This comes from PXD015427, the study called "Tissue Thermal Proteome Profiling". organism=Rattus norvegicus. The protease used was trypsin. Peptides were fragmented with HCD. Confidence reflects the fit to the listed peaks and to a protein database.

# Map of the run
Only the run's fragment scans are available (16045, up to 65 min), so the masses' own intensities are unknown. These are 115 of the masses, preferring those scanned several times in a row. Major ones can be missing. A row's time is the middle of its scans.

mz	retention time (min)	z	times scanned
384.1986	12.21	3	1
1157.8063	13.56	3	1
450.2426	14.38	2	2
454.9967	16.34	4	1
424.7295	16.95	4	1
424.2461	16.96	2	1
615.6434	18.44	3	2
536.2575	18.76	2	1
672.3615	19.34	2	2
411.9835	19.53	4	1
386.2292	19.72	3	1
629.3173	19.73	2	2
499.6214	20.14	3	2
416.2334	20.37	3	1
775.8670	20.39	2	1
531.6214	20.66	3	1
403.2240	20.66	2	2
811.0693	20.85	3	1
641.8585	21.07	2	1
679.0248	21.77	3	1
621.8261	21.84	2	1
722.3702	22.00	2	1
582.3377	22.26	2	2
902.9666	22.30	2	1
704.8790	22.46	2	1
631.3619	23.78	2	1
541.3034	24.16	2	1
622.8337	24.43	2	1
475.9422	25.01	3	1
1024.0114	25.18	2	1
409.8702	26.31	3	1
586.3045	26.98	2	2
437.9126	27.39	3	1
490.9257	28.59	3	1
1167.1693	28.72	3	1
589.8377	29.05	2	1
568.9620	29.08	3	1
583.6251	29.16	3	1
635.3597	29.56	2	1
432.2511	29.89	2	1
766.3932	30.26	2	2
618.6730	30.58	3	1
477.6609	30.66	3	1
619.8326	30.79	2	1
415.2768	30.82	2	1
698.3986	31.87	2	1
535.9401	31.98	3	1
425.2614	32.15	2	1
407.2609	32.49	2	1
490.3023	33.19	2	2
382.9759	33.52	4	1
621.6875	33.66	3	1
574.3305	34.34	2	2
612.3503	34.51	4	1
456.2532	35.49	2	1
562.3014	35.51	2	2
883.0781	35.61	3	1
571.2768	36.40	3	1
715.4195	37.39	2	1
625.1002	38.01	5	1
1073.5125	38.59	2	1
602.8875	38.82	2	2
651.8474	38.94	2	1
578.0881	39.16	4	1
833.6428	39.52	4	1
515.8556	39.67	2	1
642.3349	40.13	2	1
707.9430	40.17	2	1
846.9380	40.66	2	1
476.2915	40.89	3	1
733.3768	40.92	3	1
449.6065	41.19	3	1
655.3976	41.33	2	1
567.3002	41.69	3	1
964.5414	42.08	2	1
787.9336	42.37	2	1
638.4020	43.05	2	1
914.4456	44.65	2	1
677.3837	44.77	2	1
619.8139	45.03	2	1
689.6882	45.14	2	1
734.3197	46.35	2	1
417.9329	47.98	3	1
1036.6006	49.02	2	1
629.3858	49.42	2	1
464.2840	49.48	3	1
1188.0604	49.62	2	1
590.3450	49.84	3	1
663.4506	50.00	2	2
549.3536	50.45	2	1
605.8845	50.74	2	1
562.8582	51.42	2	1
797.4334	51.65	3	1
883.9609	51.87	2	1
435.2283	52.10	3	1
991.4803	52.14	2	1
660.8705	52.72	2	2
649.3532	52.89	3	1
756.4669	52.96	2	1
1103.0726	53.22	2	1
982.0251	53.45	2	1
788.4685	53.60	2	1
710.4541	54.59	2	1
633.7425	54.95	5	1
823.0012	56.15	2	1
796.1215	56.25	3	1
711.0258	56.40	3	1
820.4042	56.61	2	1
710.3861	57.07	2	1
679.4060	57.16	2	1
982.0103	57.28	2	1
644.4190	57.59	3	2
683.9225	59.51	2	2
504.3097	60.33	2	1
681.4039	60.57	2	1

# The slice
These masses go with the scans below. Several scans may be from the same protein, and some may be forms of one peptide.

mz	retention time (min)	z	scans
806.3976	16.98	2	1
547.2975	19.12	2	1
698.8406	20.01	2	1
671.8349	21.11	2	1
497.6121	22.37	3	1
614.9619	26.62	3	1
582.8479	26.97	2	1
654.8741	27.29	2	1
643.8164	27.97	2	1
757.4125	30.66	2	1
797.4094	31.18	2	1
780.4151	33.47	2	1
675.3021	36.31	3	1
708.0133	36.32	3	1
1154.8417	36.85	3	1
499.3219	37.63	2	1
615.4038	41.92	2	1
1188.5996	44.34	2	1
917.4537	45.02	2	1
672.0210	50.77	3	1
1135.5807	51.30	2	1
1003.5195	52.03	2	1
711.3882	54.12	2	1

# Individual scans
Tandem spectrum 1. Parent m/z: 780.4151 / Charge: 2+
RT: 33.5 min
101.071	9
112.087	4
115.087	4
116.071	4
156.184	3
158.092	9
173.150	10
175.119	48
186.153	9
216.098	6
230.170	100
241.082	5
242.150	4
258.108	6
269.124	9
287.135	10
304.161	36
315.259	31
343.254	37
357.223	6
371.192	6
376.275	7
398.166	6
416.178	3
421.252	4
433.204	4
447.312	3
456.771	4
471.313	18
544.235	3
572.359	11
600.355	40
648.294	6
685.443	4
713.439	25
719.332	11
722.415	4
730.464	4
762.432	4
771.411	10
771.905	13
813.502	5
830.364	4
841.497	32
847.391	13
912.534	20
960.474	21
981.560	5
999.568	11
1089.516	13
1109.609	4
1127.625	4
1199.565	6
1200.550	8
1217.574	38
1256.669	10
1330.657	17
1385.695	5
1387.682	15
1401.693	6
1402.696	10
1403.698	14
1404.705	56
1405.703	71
Suggested sequence: [TMT6plex]-IQELQASQEER [0.99]
Peak annotations: 101.071 -> immonium Q; 112.087 -> immonium R-17; 158.092 -> y1-17; 175.119 -> y1; 216.098 -> int(SQ); 230.170 -> intact tag; 242.150 -> int(LQ); 258.108 -> int(QE); 287.135 -> y2-17; 304.161 -> y2; 315.259 -> a1; 343.254 -> b1; 371.192 -> int(QEL); 416.178 -> y3-17; 433.204 -> y3; 471.313 -> b2; 544.235 -> y4-17; 572.359 -> a3; 600.355 -> b3; 648.294 -> y5; 685.443 -> a4; 713.439 -> b4; 719.332 -> y6; 771.411 -> parent-18(2+); 771.905 -> parent-17(2+); 813.502 -> a5; 830.364 -> y7-17; 841.497 -> b5; 847.391 -> y7; 912.534 -> b6; 960.474 -> y8; 981.560 -> b7-18; 999.568 -> b7; 1089.516 -> y9; 1109.609 -> b8-18; 1127.625 -> b8; 1199.565 -> y10-18; 1200.550 -> y10-17; 1217.574 -> y10; 1256.669 -> b9

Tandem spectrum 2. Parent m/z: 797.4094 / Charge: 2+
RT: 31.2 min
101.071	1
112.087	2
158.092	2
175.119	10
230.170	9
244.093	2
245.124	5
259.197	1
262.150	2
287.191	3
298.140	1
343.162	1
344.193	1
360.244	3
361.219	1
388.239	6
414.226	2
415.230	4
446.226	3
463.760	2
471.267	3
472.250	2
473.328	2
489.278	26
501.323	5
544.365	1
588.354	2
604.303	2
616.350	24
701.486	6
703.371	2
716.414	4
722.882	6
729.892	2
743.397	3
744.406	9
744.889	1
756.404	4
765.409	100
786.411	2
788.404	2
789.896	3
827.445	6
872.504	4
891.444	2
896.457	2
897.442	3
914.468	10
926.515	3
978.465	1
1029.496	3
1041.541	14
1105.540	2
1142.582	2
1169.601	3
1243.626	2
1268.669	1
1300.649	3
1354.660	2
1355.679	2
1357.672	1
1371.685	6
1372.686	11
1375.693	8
Suggested sequence: [TMT6plex]-GTLDQM[Oxidation]VDQVSR [0.99]
Peak annotations: 101.071 -> immonium Q; 112.087 -> immonium R-17; 158.092 -> y1-17; 175.119 -> y1; 230.170 -> intact tag; 245.124 -> y2-17; 259.197 -> a1; 262.150 -> y2; 287.191 -> b1; 343.162 -> int(VDQ); 344.193 -> y3-17; 360.244 -> a2; 361.219 -> y3; 388.239 -> b2; 471.267 -> y4-18; 472.250 -> y4-17; 473.328 -> a3; 489.278 -> y4; 501.323 -> b3; 588.354 -> a4; 604.303 -> y5; 616.350 -> b4; 703.371 -> y6; 716.414 -> a5; 744.406 -> b5; 765.409 -> parent-64(2+); 786.411 -> y7-64; 788.404 -> parent-18(2+); 827.445 -> b6-64; 891.444 -> b6; 914.468 -> y8-64; 926.515 -> b7-64; 978.465 -> y8; 1029.496 -> y9-64; 1041.541 -> b8-64; 1105.540 -> b8; 1142.582 -> y10-64; 1169.601 -> b9-64; 1243.626 -> y11-64; 1268.669 -> b10-64

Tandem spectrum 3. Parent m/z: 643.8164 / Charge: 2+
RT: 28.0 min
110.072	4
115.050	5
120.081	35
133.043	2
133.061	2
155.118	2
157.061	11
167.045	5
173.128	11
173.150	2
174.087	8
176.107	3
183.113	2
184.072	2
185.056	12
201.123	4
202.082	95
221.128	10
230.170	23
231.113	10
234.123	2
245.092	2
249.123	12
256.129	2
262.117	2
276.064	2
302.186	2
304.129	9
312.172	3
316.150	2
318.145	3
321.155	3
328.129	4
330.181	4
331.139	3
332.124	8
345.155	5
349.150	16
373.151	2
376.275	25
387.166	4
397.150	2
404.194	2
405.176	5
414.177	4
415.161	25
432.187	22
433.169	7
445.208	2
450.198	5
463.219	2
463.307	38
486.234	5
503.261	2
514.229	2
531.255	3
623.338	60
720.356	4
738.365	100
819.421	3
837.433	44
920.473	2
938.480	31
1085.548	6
Suggested sequence: NSFTVDC[Carbamidomethyl]SK[TMT6plex] [0.99]
Peak annotations: 120.081 -> immonium F; 133.043 -> immonium C(cam); 173.128 -> int(TV-28); 174.087 -> a2; 183.113 -> int(TV-18); 184.072 -> b2-18; 185.056 -> b2-17; 201.123 -> int(TV); 202.082 -> b2; 221.128 -> int(FT-28); 230.170 -> intact tag; 231.113 -> int(FT-18); 249.123 -> int(FT); 276.064 -> int(DC[Carbamidomethyl]); 316.150 -> int(TVD); 321.155 -> a3; 331.139 -> b3-18; 332.124 -> b3-17; 349.150 -> b3; 376.275 -> y1; 432.187 -> b4-18; 433.169 -> b4-17; 450.198 -> b4; 463.219 -> int(FTVD); 463.307 -> y2; 531.255 -> b5-18; 623.338 -> y3; 720.356 -> y4-18; 738.365 -> y4; 819.421 -> y5-18; 837.433 -> y5; 920.473 -> y6-18; 938.480 -> y6; 1085.548 -> y7

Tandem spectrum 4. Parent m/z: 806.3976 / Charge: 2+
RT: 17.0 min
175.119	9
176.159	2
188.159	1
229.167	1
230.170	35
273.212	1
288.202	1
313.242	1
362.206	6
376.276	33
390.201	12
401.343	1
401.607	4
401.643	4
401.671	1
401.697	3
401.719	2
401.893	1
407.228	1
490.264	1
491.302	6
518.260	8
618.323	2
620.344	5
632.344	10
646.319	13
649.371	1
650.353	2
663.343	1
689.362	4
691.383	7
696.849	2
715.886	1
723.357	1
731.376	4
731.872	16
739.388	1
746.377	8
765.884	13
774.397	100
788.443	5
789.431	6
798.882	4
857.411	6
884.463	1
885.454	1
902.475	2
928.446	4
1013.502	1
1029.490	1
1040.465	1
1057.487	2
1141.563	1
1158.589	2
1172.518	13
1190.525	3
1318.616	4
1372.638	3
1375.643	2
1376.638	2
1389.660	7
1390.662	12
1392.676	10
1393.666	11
Suggested sequence: [TMT6plex]-C[Carbamidomethyl]QQQM[Oxidation]AEDK[TMT6plex] [0.99]
Peak annotations: 230.170 -> intact tag; 362.206 -> a1; 376.276 -> y1; 390.201 -> b1; 490.264 -> a2; 491.302 -> y2; 518.260 -> b2; 618.323 -> a3; 620.344 -> y3; 646.319 -> b3; 691.383 -> y4; 774.397 -> parent-64(2+); 857.411 -> b5-64; 902.475 -> y6-64; 928.446 -> b6-64; 1057.487 -> b7-64; 1158.589 -> y8-64; 1172.518 -> b8-64

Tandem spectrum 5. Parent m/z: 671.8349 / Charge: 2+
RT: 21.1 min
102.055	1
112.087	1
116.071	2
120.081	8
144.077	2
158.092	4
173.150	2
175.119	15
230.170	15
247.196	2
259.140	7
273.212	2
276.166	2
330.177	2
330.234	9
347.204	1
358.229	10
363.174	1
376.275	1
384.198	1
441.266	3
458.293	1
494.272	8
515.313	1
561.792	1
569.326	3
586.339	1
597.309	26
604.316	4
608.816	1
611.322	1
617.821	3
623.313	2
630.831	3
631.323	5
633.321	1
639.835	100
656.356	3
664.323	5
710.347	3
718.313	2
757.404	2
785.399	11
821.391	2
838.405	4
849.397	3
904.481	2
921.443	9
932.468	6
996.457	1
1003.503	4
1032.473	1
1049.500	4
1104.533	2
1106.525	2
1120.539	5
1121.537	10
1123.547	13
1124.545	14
Suggested sequence: [TMT6plex]-QM[Oxidation]QSEFATR [0.99]
Peak annotations: 102.055 -> immonium E; 112.087 -> immonium R-17; 120.081 -> immonium F; 158.092 -> y1-17; 175.119 -> y1; 230.170 -> intact tag; 259.140 -> y2-17; 276.166 -> y2; 330.177 -> y3-17; 330.234 -> a1; 347.204 -> y3; 358.229 -> b1; 441.266 -> b2-64; 494.272 -> y4; 569.326 -> b3-64; 623.313 -> y5; 633.321 -> b3; 639.835 -> parent-64(2+); 656.356 -> b4-64; 710.347 -> y6; 785.399 -> b5-64; 838.405 -> y7; 849.397 -> b5; 921.443 -> y8-64; 932.468 -> b6-64; 996.457 -> b6; 1003.503 -> b7-64; 1049.500 -> b7-18

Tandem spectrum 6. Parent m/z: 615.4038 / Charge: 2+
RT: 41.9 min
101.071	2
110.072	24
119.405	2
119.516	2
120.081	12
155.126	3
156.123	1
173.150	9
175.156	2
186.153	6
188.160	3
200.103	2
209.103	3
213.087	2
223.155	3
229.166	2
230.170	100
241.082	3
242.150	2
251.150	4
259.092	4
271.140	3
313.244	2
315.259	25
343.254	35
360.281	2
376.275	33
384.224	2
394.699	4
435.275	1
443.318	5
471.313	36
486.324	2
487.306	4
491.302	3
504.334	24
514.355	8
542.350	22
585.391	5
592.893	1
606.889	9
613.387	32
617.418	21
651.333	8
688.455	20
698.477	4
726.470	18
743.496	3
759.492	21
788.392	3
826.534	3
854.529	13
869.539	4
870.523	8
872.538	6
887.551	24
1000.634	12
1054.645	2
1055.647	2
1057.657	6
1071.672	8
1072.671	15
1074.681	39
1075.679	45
Suggested sequence: [TMT6plex]-LQAALQK[TMT6plex] [0.99]
Peak annotations: 101.071 -> immonium Q; 200.103 -> int(QA); 230.170 -> intact tag; 242.150 -> int(LQ); 271.140 -> int(QAA); 315.259 -> a1; 343.254 -> b1; 376.275 -> y1; 384.224 -> int(QAAL); 443.318 -> a2; 471.313 -> b2; 486.324 -> y2-18; 487.306 -> y2-17; 504.334 -> y2; 514.355 -> a3; 542.350 -> b3; 585.391 -> a4; 606.889 -> parent-17(2+); 613.387 -> b4; 617.418 -> y3; 688.455 -> y4; 698.477 -> a5; 726.470 -> b5; 759.492 -> y5; 826.534 -> a6; 854.529 -> b6; 870.523 -> y6-17; 887.551 -> y6

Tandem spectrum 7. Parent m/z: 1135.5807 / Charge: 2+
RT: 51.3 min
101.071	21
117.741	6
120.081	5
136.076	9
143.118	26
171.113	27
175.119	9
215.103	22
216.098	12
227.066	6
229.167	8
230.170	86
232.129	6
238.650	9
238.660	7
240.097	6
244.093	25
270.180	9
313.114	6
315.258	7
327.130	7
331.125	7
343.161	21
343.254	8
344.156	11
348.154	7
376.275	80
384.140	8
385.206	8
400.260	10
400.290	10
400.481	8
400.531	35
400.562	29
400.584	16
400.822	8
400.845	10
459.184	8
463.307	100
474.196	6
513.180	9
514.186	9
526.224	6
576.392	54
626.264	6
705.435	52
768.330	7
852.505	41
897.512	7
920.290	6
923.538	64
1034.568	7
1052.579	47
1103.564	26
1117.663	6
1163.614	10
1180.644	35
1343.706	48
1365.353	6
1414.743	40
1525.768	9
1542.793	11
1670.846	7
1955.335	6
Suggested sequence: GIVDQSQQAYQEAFEISK[TMT6plex] [0.99]
Peak annotations: 101.071 -> immonium Q; 120.081 -> immonium F; 136.076 -> immonium Y; 143.118 -> a2; 171.113 -> b2; 215.103 -> int(VD); 216.098 -> int(QS); 230.170 -> intact tag; 244.093 -> int(DQ); 270.180 -> b3; 313.114 -> int(DQS-18); 331.125 -> int(DQS); 343.161 -> int(VDQ); 344.156 -> int(QSQ); 348.154 -> int(EAF); 376.275 -> y1; 385.206 -> b4; 459.184 -> int(DQSQ); 463.307 -> y2; 576.392 -> y3; 705.435 -> y4; 852.505 -> y5; 923.538 -> y6; 1034.568 -> y7-18; 1052.579 -> y7; 1163.614 -> y8-17; 1180.644 -> y8; 1343.706 -> y9; 1414.743 -> y10; 1525.768 -> y11-17; 1542.793 -> y11; 1670.846 -> y12

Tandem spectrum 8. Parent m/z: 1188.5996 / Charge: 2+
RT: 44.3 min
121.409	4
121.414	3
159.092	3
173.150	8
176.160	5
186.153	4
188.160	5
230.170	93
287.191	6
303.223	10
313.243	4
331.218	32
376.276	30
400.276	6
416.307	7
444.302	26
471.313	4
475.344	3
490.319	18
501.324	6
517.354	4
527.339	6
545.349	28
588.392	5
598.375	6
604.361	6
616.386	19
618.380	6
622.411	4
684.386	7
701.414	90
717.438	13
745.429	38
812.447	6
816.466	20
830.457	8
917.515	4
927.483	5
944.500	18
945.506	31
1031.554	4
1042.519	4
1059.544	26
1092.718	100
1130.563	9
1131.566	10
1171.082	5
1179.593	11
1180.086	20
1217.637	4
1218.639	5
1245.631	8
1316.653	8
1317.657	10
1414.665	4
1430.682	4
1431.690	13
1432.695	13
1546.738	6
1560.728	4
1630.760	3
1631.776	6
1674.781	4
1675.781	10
Suggested sequence: [TMT6plex]-TLTAEAENWADNEPNNK[TMT6plex] isolated at M+1 [0.99]
Peak annotations: 159.092 -> immonium W; 230.170 -> intact tag; 303.223 -> a1; 331.218 -> b1; 376.276 -> y1; 416.307 -> a2; 444.302 -> b2; 490.319 -> y2; 517.354 -> a3; 527.339 -> b3-18; 545.349 -> b3; 588.392 -> a4; 598.375 -> b4-18; 604.361 -> y3; 616.386 -> b4; 684.386 -> y4-17; 701.414 -> y4; 717.438 -> a5; 745.429 -> b5; 812.447 -> y5-18; 816.466 -> b6; 830.457 -> y5; 917.515 -> a7; 944.500 -> y6; 945.506 -> b7; 1031.554 -> a8; 1042.519 -> b8-17; 1059.544 -> b8; 1130.563 -> y8; 1131.566 -> y8 iso1; 1179.593 -> parent-17(2+); 1180.086 -> parent-17(2+) iso1; 1217.637 -> a9; 1218.639 -> a9 iso1; 1245.631 -> b9; 1414.665 -> b11-17; 1430.682 -> y10; 1431.690 -> b11; 1432.695 -> b11 iso1; 1630.760 -> y12; 1631.776 -> y12 iso1; 1674.781 -> b13; 1675.781 -> b13 iso1

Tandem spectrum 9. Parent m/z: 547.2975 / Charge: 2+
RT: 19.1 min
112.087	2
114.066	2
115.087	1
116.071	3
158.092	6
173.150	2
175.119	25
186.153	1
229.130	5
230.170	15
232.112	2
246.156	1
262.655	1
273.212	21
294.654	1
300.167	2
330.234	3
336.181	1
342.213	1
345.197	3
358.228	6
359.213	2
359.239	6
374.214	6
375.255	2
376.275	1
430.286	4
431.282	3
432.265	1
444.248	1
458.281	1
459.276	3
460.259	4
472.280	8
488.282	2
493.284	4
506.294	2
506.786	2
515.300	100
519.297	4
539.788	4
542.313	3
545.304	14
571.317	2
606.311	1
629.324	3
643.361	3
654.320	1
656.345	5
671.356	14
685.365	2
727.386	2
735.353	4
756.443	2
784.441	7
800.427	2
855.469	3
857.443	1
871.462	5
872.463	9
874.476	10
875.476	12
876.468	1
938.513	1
Suggested sequence: [TMT6plex]-QTM[Oxidation]ELAR [0.99]
Peak annotations: 112.087 -> immonium R-17; 158.092 -> y1-17; 175.119 -> y1; 229.130 -> y2-17; 230.170 -> intact tag; 246.156 -> y2; 330.234 -> a1; 342.213 -> y3-17; 358.228 -> b1; 359.239 -> y3; 431.282 -> a2; 459.276 -> b2; 488.282 -> y4; 515.300 -> parent-64(2+); 542.313 -> b3-64; 571.317 -> y5-64; 606.311 -> b3; 671.356 -> b4-64; 735.353 -> b4; 784.441 -> b5-64

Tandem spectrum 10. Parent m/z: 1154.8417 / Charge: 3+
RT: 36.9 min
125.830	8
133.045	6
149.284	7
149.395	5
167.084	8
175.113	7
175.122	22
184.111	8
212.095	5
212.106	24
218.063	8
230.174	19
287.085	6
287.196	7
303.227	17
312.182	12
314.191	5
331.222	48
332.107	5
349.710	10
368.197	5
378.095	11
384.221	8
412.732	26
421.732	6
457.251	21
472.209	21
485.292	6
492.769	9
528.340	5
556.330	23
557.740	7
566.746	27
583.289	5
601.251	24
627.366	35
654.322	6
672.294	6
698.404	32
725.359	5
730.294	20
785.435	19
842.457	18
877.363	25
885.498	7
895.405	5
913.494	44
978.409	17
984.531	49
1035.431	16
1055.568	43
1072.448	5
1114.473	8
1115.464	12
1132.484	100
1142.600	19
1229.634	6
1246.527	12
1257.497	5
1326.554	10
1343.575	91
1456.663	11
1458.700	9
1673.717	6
Suggested sequence: [TMT6plex]-TPGAAASGAAASSNDGNC[Carbamidomethyl]GC[Carbamidomethyl]LPNPGTFEEC[Carbamidomethyl]HR [0.99]
Peak annotations: 472.209 -> y3; 485.292 -> b3; 556.330 -> b4; 557.740 -> y9-18(2+); 566.746 -> y9(2+); 601.251 -> y4; 627.366 -> b5; 672.294 -> y11(2+); 698.404 -> b6; 730.294 -> y5; 785.435 -> b7; 842.457 -> b8; 877.363 -> y6; 885.498 -> a9; 913.494 -> b9; 978.409 -> y7; 984.531 -> b10; 1035.431 -> y8; 1055.568 -> b11; 1114.473 -> y9-18; 1115.464 -> y9-17; 1132.484 -> y9; 1142.600 -> b12; 1229.634 -> b13; 1246.527 -> y10; 1326.554 -> y11-17; 1343.575 -> y11; 1456.663 -> y12; 1458.700 -> b15; 1673.717 -> y14

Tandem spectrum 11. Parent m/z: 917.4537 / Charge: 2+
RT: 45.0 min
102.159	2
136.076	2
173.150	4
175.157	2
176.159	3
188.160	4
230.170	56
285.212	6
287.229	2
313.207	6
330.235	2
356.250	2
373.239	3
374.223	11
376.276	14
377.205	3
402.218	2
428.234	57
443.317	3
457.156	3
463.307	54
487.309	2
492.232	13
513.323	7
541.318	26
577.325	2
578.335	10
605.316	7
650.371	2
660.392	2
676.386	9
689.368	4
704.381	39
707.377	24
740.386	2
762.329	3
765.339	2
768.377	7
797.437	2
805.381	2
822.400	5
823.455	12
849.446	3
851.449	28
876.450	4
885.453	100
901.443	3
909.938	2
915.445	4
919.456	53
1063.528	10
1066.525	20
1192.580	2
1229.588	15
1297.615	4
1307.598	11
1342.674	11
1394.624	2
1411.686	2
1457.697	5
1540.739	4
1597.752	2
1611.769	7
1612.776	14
Suggested sequence: [TMT6plex]-M[Oxidation]DIYFPDEDSK[TMT6plex] [0.99]
Peak annotations: 136.076 -> immonium Y; 230.170 -> intact tag; 376.276 -> y1; 377.205 -> b1; 428.234 -> b2-64; 457.156 -> int(PDED); 463.307 -> y2; 492.232 -> b2; 541.318 -> b3-64; 577.325 -> a3; 578.335 -> y3; 605.316 -> b3; 689.368 -> y4-18; 704.381 -> b4-64; 707.377 -> y4; 740.386 -> a4; 768.377 -> b4; 805.381 -> y5-17; 822.400 -> y5; 851.449 -> b5-64; 885.453 -> parent-64(2+); 901.443 -> y6-18; 915.445 -> b5; 919.456 -> y6; 1063.528 -> b7-64; 1066.525 -> y7; 1192.580 -> b8-64; 1229.588 -> y8; 1307.598 -> b9-64; 1342.674 -> y9; 1394.624 -> b10-64; 1457.697 -> y10

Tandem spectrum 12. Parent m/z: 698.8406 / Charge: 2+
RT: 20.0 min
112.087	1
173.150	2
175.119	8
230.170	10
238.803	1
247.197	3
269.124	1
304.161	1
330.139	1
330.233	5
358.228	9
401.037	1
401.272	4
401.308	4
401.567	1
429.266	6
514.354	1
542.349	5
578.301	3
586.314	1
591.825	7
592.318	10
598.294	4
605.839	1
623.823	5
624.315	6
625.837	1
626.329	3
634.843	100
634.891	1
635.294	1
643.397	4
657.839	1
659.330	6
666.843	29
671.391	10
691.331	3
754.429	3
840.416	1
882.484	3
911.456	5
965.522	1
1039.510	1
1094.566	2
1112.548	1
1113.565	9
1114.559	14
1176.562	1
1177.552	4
Suggested sequence: [TMT6plex]-QALEM[Oxidation]QM[Oxidation]ER [0.65]
Peak annotations: 112.087 -> immonium R-17; 175.119 -> y1; 230.170 -> intact tag; 304.161 -> y2; 330.233 -> a1; 358.228 -> b1; 401.272 -> a2; 429.266 -> b2; 514.354 -> a3; 542.349 -> b3; 643.397 -> a4; 666.843 -> parent-64(2+); 671.391 -> b4; 754.429 -> b5-64; 882.484 -> b6-64

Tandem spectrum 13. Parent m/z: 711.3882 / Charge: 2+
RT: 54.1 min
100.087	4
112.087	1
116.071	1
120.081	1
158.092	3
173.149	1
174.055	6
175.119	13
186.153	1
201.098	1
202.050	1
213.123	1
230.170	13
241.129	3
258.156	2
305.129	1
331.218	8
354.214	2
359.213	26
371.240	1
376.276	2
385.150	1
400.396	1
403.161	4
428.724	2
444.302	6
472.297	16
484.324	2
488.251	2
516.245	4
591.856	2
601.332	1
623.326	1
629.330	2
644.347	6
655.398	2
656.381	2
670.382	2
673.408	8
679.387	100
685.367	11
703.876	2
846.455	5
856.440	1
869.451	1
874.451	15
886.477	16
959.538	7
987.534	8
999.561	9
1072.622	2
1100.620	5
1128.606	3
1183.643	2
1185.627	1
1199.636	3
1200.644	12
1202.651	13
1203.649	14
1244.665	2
Suggested sequence: [TMT6plex]-ELPSW[Dioxidation]ILM[Oxidation]R [0.90]
Peak annotations: 112.087 -> immonium R-17; 158.092 -> y1-17; 175.119 -> y1; 230.170 -> intact tag; 258.156 -> y2-64; 305.129 -> y2-17; 331.218 -> a1; 359.213 -> b1; 371.240 -> y3-64; 385.150 -> int(PSW[Dioxidation]-18); 403.161 -> int(PSW[Dioxidation]); 444.302 -> a2; 472.297 -> b2; 484.324 -> y4-64; 516.245 -> int(LPSW[Dioxidation]); 629.330 -> int(PSW[Dioxidation]IL); 656.381 -> b4; 679.387 -> parent-64(2+); 846.455 -> a5; 856.440 -> b5-18; 874.451 -> b5; 886.477 -> y7-64; 959.538 -> a6; 987.534 -> b6; 999.561 -> y8-64; 1072.622 -> a7; 1100.620 -> b7

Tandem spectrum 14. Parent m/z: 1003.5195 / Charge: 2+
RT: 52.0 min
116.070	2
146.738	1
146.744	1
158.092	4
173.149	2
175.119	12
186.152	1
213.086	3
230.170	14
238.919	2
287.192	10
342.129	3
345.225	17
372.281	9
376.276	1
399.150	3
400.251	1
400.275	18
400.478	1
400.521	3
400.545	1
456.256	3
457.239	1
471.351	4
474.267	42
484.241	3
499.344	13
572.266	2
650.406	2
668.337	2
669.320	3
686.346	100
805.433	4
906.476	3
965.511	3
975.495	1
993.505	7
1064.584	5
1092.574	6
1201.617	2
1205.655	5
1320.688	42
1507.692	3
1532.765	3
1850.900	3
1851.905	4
Suggested sequence: unidentified

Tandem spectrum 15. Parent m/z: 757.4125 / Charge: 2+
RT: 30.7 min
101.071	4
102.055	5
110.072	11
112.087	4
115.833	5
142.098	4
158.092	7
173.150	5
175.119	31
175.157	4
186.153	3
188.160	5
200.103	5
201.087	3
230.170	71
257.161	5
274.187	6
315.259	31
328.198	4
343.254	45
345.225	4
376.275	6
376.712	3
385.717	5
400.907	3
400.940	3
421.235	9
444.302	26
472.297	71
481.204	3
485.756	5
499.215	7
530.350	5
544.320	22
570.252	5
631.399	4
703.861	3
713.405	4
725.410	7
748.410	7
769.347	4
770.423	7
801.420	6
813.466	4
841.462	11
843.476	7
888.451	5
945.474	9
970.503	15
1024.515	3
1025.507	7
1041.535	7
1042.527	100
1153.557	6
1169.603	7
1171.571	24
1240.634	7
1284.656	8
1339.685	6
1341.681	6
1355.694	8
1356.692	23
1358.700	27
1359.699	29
Suggested sequence: [TMT6plex]-LEPGSGAEAQAVR [0.99]
Peak annotations: 101.071 -> immonium Q; 102.055 -> immonium E; 112.087 -> immonium R-17; 158.092 -> y1-17; 175.119 -> y1; 200.103 -> int(AQ); 201.087 -> int(AE); 230.170 -> intact tag; 257.161 -> y2-17; 274.187 -> y2; 315.259 -> a1; 328.198 -> y3-17; 343.254 -> b1; 345.225 -> y3; 444.302 -> a2; 472.297 -> b2; 499.215 -> int(PGSGAE); 544.320 -> y5; 713.405 -> b5; 748.410 -> parent-18(2+); 770.423 -> b6; 801.420 -> y8; 813.466 -> a7; 841.462 -> b7; 888.451 -> y9; 945.474 -> y10; 970.503 -> b8; 1024.515 -> y11-18; 1025.507 -> y11-17; 1041.535 -> b9; 1042.527 -> y11; 1153.557 -> y12-18; 1169.603 -> b10; 1171.571 -> y12; 1240.634 -> b11

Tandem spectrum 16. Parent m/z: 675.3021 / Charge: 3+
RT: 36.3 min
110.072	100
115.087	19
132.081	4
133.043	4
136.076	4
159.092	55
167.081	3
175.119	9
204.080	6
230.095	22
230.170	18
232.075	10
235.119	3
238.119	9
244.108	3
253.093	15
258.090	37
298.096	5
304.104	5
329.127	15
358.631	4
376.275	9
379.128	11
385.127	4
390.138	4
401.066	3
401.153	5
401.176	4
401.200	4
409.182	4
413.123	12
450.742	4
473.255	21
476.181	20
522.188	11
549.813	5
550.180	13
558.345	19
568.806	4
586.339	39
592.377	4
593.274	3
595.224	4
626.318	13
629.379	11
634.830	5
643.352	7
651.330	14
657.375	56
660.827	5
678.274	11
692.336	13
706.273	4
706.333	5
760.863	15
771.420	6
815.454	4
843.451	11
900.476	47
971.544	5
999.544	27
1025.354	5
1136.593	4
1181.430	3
Suggested sequence: [TMT6plex]-GEGLAWGVHDC[Carbamidomethyl]HPC[Carbamidomethyl]AE [0.99]
Peak annotations: 110.072 -> immonium H; 133.043 -> immonium C(cam); 159.092 -> immonium W; 204.080 -> int(C[Carbamidomethyl]A-28); 230.095 -> int(PC[Carbamidomethyl]-28); 230.170 -> intact tag; 232.075 -> int(C[Carbamidomethyl]A); 235.119 -> int(HP); 244.108 -> int(WG); 253.093 -> int(HD); 258.090 -> int(PC[Carbamidomethyl]); 298.096 -> int(C[Carbamidomethyl]H); 329.127 -> int(PC[Carbamidomethyl]A); 379.128 -> y3; 409.182 -> int(GVHD); 413.123 -> int(HDC[Carbamidomethyl]); 473.255 -> b3; 476.181 -> y4; 550.180 -> int(HDC[Carbamidomethyl]H); 558.345 -> a4; 568.806 -> b9(2+); 586.339 -> b4; 595.224 -> y5-18; 626.318 -> b10(2+); 629.379 -> a5; 657.375 -> b5; 706.333 -> b11(2+); 815.454 -> a6; 843.451 -> b6; 900.476 -> b7; 971.544 -> a8; 999.544 -> b8; 1025.354 -> y8; 1136.593 -> b9

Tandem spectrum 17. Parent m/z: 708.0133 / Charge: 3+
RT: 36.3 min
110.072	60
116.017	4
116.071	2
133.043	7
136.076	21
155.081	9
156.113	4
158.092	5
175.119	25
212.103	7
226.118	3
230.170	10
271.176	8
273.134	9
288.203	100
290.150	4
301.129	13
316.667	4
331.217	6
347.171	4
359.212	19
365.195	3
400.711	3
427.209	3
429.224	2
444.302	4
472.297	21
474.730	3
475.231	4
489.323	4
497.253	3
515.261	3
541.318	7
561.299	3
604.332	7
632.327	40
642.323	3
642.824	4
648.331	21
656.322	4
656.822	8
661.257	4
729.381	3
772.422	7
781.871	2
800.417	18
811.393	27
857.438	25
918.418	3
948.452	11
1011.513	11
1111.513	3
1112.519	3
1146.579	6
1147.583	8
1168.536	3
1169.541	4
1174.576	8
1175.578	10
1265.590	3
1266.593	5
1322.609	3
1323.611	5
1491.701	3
Suggested sequence: [TMT6plex]-EIC[Carbamidomethyl]PAGPGYHYSASDLR [0.99]
Peak annotations: 110.072 -> immonium H; 133.043 -> immonium C(cam); 136.076 -> immonium Y; 155.081 -> int(GP); 158.092 -> y1-17; 175.119 -> y1; 212.103 -> int(GPG); 226.118 -> int(PAG); 230.170 -> intact tag; 271.176 -> y2-17; 273.134 -> int(YH-28); 288.203 -> y2; 301.129 -> int(YH); 331.217 -> a1; 359.212 -> b1; 444.302 -> a2; 472.297 -> b2; 474.730 -> y8(2+); 561.299 -> y5; 604.332 -> a3; 632.327 -> b3; 648.331 -> y6; 656.322 -> b10(2+); 729.381 -> b4; 772.422 -> a5; 800.417 -> b5; 811.393 -> y7; 857.438 -> b6; 948.452 -> y8; 1011.513 -> b8; 1111.513 -> y9; 1112.519 -> y9 iso1; 1146.579 -> a9; 1168.536 -> y10; 1169.541 -> y10 iso1; 1174.576 -> b9; 1175.578 -> b9 iso1; 1265.590 -> y11; 1322.609 -> y12

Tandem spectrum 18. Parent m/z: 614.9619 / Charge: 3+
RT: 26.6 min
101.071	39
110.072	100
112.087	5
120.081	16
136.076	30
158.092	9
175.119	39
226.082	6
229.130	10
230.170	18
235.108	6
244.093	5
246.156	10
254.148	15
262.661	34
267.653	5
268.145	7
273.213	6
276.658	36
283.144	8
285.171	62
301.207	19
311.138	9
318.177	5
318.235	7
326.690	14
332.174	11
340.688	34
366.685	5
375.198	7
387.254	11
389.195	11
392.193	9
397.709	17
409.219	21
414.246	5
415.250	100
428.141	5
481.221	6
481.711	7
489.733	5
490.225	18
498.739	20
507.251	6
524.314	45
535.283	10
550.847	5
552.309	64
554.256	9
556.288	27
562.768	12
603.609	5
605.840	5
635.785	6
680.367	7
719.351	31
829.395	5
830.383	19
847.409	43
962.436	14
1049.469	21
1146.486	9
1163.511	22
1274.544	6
Suggested sequence: [TMT6plex]-ANHQNSDQYFYAR [0.99]
Peak annotations: 101.071 -> immonium Q; 110.072 -> immonium H; 112.087 -> immonium R-17; 120.081 -> immonium F; 136.076 -> immonium Y; 158.092 -> y1-17; 175.119 -> y1; 229.130 -> y2-17; 230.170 -> intact tag; 235.108 -> int(YA); 244.093 -> int(DQ); 246.156 -> y2; 267.653 -> b3-18(2+); 268.145 -> b3-17(2+); 273.213 -> a1; 276.658 -> b3(2+); 283.144 -> int(YF-28); 301.207 -> b1; 311.138 -> int(YF); 332.174 -> b4-17(2+); 340.688 -> b4(2+); 387.254 -> a2; 389.195 -> b5-17(2+); 392.193 -> y3-17; 397.709 -> b5(2+); 409.219 -> y3; 415.250 -> b2; 489.733 -> b7-18(2+); 490.225 -> b7-17(2+); 498.739 -> b7(2+); 524.314 -> a3; 535.283 -> b3-17; 552.309 -> b3; 554.256 -> b8-17(2+); 556.288 -> y4; 562.768 -> b8(2+); 635.785 -> b9-17(2+); 680.367 -> b4; 719.351 -> y5; 830.383 -> y6-17; 847.409 -> y6; 962.436 -> y7; 1049.469 -> y8; 1146.486 -> y9-17; 1163.511 -> y9; 1274.544 -> y10-17

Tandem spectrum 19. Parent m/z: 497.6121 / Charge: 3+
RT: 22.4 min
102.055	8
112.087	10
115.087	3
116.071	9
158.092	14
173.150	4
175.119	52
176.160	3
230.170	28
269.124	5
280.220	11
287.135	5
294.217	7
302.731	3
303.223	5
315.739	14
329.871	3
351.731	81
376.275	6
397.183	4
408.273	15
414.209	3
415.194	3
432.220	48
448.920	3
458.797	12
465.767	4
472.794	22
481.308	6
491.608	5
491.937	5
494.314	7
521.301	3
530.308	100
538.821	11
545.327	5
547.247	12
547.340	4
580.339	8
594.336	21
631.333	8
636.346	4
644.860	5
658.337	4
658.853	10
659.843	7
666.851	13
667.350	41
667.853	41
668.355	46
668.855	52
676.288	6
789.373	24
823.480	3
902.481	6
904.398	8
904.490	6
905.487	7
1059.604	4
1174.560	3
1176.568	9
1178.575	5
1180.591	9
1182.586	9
Suggested sequence: [TMT6plex]-K[TMT6plex]DLEDQER [0.99]
Peak annotations: 102.055 -> immonium E; 112.087 -> immonium R-17; 158.092 -> y1-17; 175.119 -> y1; 230.170 -> intact tag; 287.135 -> y2-17; 294.217 -> b1(2+); 351.731 -> b2(2+); 408.273 -> b3(2+); 414.209 -> y3-18; 415.194 -> y3-17; 432.220 -> y3; 472.794 -> b4(2+); 491.608 -> parent-18(3+); 491.937 -> parent-17(3+); 521.301 -> b5-18(2+); 530.308 -> b5(2+); 547.247 -> y4; 594.336 -> b6(2+); 658.853 -> b7(2+); 676.288 -> y5; 789.373 -> y6; 904.398 -> y7; 1059.604 -> b5

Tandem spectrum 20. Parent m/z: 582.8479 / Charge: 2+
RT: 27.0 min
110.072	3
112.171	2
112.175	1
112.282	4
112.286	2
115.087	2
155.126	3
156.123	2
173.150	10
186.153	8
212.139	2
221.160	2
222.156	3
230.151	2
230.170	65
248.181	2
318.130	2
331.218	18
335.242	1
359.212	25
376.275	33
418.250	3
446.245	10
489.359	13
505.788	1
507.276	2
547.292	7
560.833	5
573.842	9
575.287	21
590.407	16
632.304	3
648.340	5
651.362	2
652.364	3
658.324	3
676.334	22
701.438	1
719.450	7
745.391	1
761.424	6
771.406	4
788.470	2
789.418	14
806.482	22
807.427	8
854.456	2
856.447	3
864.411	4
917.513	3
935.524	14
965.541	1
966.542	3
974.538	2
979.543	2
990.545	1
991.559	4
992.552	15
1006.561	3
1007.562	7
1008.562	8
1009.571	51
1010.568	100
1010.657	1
Suggested sequence: unassigned

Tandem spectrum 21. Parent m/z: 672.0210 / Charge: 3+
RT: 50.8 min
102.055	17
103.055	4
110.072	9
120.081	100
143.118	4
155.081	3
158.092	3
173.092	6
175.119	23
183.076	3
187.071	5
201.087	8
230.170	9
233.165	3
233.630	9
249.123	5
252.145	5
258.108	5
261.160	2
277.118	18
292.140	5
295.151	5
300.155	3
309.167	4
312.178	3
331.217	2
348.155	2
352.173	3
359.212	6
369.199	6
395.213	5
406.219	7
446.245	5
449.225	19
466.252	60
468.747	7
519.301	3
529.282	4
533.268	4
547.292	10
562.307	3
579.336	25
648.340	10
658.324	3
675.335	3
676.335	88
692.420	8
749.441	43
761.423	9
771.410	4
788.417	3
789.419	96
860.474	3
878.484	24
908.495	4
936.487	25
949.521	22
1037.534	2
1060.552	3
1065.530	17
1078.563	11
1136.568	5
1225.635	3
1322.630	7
Suggested sequence: [TMT6plex]-ESTELFEAEGILPGHR [0.99]
Peak annotations: 102.055 -> immonium E; 110.072 -> immonium H; 120.081 -> immonium F; 155.081 -> int(PG); 158.092 -> y1-17; 173.092 -> int(EA-28); 175.119 -> y1; 183.076 -> int(EA-18); 187.071 -> int(EG); 201.087 -> int(EA); 230.170 -> intact tag; 233.165 -> int(LF-28); 233.630 -> y4(2+); 249.123 -> int(FE-28); 258.108 -> int(AEG); 261.160 -> int(LF); 277.118 -> int(FE); 292.140 -> int(PGH); 295.151 -> y2-17; 300.155 -> int(EGI); 312.178 -> y2; 331.217 -> a1; 348.155 -> int(FEA); 352.173 -> y3-17; 359.212 -> b1; 369.199 -> y3; 446.245 -> b2; 449.225 -> y4-17; 466.252 -> y4; 519.301 -> a3; 529.282 -> b3-18; 547.292 -> b3; 562.307 -> y5-17; 579.336 -> y5; 648.340 -> a4; 658.324 -> b4-18; 676.335 -> b4; 692.420 -> y6; 749.441 -> y7; 761.423 -> a5; 771.410 -> b5-18; 789.419 -> b5; 860.474 -> y8-18; 878.484 -> y8; 908.495 -> a6; 936.487 -> b6; 949.521 -> y9; 1037.534 -> a7; 1060.552 -> y10-18; 1065.530 -> b7; 1078.563 -> y10; 1136.568 -> b8; 1225.635 -> y11; 1322.630 -> b10

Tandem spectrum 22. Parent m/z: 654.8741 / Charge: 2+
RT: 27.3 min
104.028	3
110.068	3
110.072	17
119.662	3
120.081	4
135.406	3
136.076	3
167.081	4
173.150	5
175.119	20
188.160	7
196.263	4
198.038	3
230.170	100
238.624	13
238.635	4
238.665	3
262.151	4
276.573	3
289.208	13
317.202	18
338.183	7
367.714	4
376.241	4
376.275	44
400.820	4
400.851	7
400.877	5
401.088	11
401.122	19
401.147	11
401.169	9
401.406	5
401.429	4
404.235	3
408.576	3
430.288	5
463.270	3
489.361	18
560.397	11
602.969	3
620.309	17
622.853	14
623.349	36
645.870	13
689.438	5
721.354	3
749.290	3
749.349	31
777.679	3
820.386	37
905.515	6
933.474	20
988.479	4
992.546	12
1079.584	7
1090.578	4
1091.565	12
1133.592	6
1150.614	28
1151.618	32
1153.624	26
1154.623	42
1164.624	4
Suggested sequence: [TMT6plex]-SSSEEALK[TMT6plex] [0.99]
Peak annotations: 230.170 -> intact tag; 289.208 -> a1; 317.202 -> b1; 376.241 -> a2; 376.275 -> y1; 404.235 -> b2; 463.270 -> a3; 489.361 -> y2; 560.397 -> y3; 620.309 -> b4; 645.870 -> parent-18(2+); 689.438 -> y4; 721.354 -> a5; 749.349 -> b5; 820.386 -> b6; 905.515 -> y6; 933.474 -> b7; 992.546 -> y7

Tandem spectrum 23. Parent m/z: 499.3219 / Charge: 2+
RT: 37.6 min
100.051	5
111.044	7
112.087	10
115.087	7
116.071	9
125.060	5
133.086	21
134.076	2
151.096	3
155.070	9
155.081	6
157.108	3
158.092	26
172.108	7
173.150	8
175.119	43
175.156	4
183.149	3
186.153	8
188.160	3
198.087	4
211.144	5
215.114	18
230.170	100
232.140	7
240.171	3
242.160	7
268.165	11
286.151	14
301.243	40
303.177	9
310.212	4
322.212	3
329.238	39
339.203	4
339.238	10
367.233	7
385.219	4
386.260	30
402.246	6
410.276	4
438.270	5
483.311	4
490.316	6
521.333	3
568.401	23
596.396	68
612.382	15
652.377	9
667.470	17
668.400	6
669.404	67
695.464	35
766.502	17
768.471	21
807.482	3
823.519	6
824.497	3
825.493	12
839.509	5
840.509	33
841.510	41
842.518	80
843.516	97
Suggested sequence: [TMT6plex]-VGPLVAGR [0.99]
Peak annotations: 112.087 -> immonium R-17; 155.081 -> int(GP); 157.108 -> y1-18; 158.092 -> y1-17; 175.119 -> y1; 183.149 -> int(PL-28); 211.144 -> int(PL); 215.114 -> y2-17; 230.170 -> intact tag; 232.140 -> y2; 268.165 -> int(GPL); 286.151 -> y3-17; 301.243 -> a1; 303.177 -> y3; 310.212 -> int(PLV); 329.238 -> b1; 367.233 -> int(GPLV); 385.219 -> y4-17; 386.260 -> b2; 402.246 -> y4; 438.270 -> int(PLVAG); 483.311 -> b3; 490.316 -> parent-18(2+); 568.401 -> a4; 596.396 -> b4; 612.382 -> y6; 652.377 -> y7-17; 667.470 -> a5; 669.404 -> y7; 695.464 -> b5; 766.502 -> b6; 823.519 -> b7

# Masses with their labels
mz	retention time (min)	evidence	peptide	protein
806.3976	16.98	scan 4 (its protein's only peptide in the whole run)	[TMT6plex]-C[Carbamidomethyl]QQQM[Oxidation]AEDK[TMT6plex]	Ikbkg (rests on one peptide)
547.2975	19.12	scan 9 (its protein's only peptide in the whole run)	[TMT6plex]-QTM[Oxidation]ELAR	Ubqln4 (rests on one peptide)
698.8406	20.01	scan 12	[TMT6plex]-QALEM[Oxidation]QM[Oxidation]ER (uncertain)	Mad1l1, if the peptide is right
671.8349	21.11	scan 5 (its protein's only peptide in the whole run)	[TMT6plex]-QM[Oxidation]QSEFATR	Golga5 (rests on one peptide)
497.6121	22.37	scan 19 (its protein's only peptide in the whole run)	[TMT6plex]-K[TMT6plex]DLEDQER	Pold1 (rests on one peptide)
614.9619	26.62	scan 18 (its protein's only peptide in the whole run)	[TMT6plex]-ANHQNSDQYFYAR	Saa4 (rests on one peptide)
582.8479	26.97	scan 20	unknown	-
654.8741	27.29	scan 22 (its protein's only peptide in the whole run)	[TMT6plex]-SSSEEALK[TMT6plex]	Ciapin1 (rests on one peptide)
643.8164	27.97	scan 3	NSFTVDC[Carbamidomethyl]SK[TMT6plex]	Flnc
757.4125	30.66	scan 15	[TMT6plex]-LEPGSGAEAQAVR	Flnc
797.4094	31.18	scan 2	[TMT6plex]-GTLDQM[Oxidation]VDQVSR	Afmid
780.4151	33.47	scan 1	[TMT6plex]-IQELQASQEER	Mad1l1
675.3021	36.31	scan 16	[TMT6plex]-GEGLAWGVHDC[Carbamidomethyl]HPC[Carbamidomethyl]AE	Latent-transforming growth factor beta-binding protein 4 (A6J9C1)
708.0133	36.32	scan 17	[TMT6plex]-EIC[Carbamidomethyl]PAGPGYHYSASDLR	Latent-transforming growth factor beta-binding protein 4 (A6J9C1)
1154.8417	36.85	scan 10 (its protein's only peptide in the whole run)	[TMT6plex]-TPGAAASGAAASSNDGNC[Carbamidomethyl]GC[Carbamidomethyl]LPNPGTFEEC[Carbamidomethyl]HR	Tomm40 (rests on one peptide)
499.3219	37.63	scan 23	[TMT6plex]-VGPLVAGR	Gp1ba
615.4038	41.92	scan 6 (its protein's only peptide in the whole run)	[TMT6plex]-LQAALQK[TMT6plex]	Krt76, a contaminant (rests on one peptide)
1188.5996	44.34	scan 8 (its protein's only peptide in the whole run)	[TMT6plex]-TLTAEAENWADNEPNNK[TMT6plex] isolated at M+1	Selp (rests on one peptide)
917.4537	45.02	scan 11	[TMT6plex]-M[Oxidation]DIYFPDEDSK[TMT6plex]	Afmid
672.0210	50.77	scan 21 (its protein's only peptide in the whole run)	[TMT6plex]-ESTELFEAEGILPGHR	Ndufv3 (rests on one peptide)
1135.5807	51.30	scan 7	GIVDQSQQAYQEAFEISK[TMT6plex]	Ywhaz
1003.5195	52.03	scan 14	unknown	-
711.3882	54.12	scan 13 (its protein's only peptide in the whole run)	[TMT6plex]-ELPSW[Dioxidation]ILM[Oxidation]R	Atp5mf (rests on one peptide)

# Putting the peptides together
- Scans 2 and 11: 2 peptides of Kynurenine formamidase (Afmid, M0RC77). These scans cover residues 75-85 and 131-142 of its 306 residues.
- Scans 3 and 15: 2 peptides of Filamin-C (Flnc, D3ZHA0). These scans cover residues 1016-1028 and 2655-2663 of its 2726 residues.
- Scans 16 and 17: 2 peptides of Latent-transforming growth factor beta-binding protein 4 (rCG_53736, A6J9C1). These scans cover residues 693-708 and 836-852 of its 1937 residues.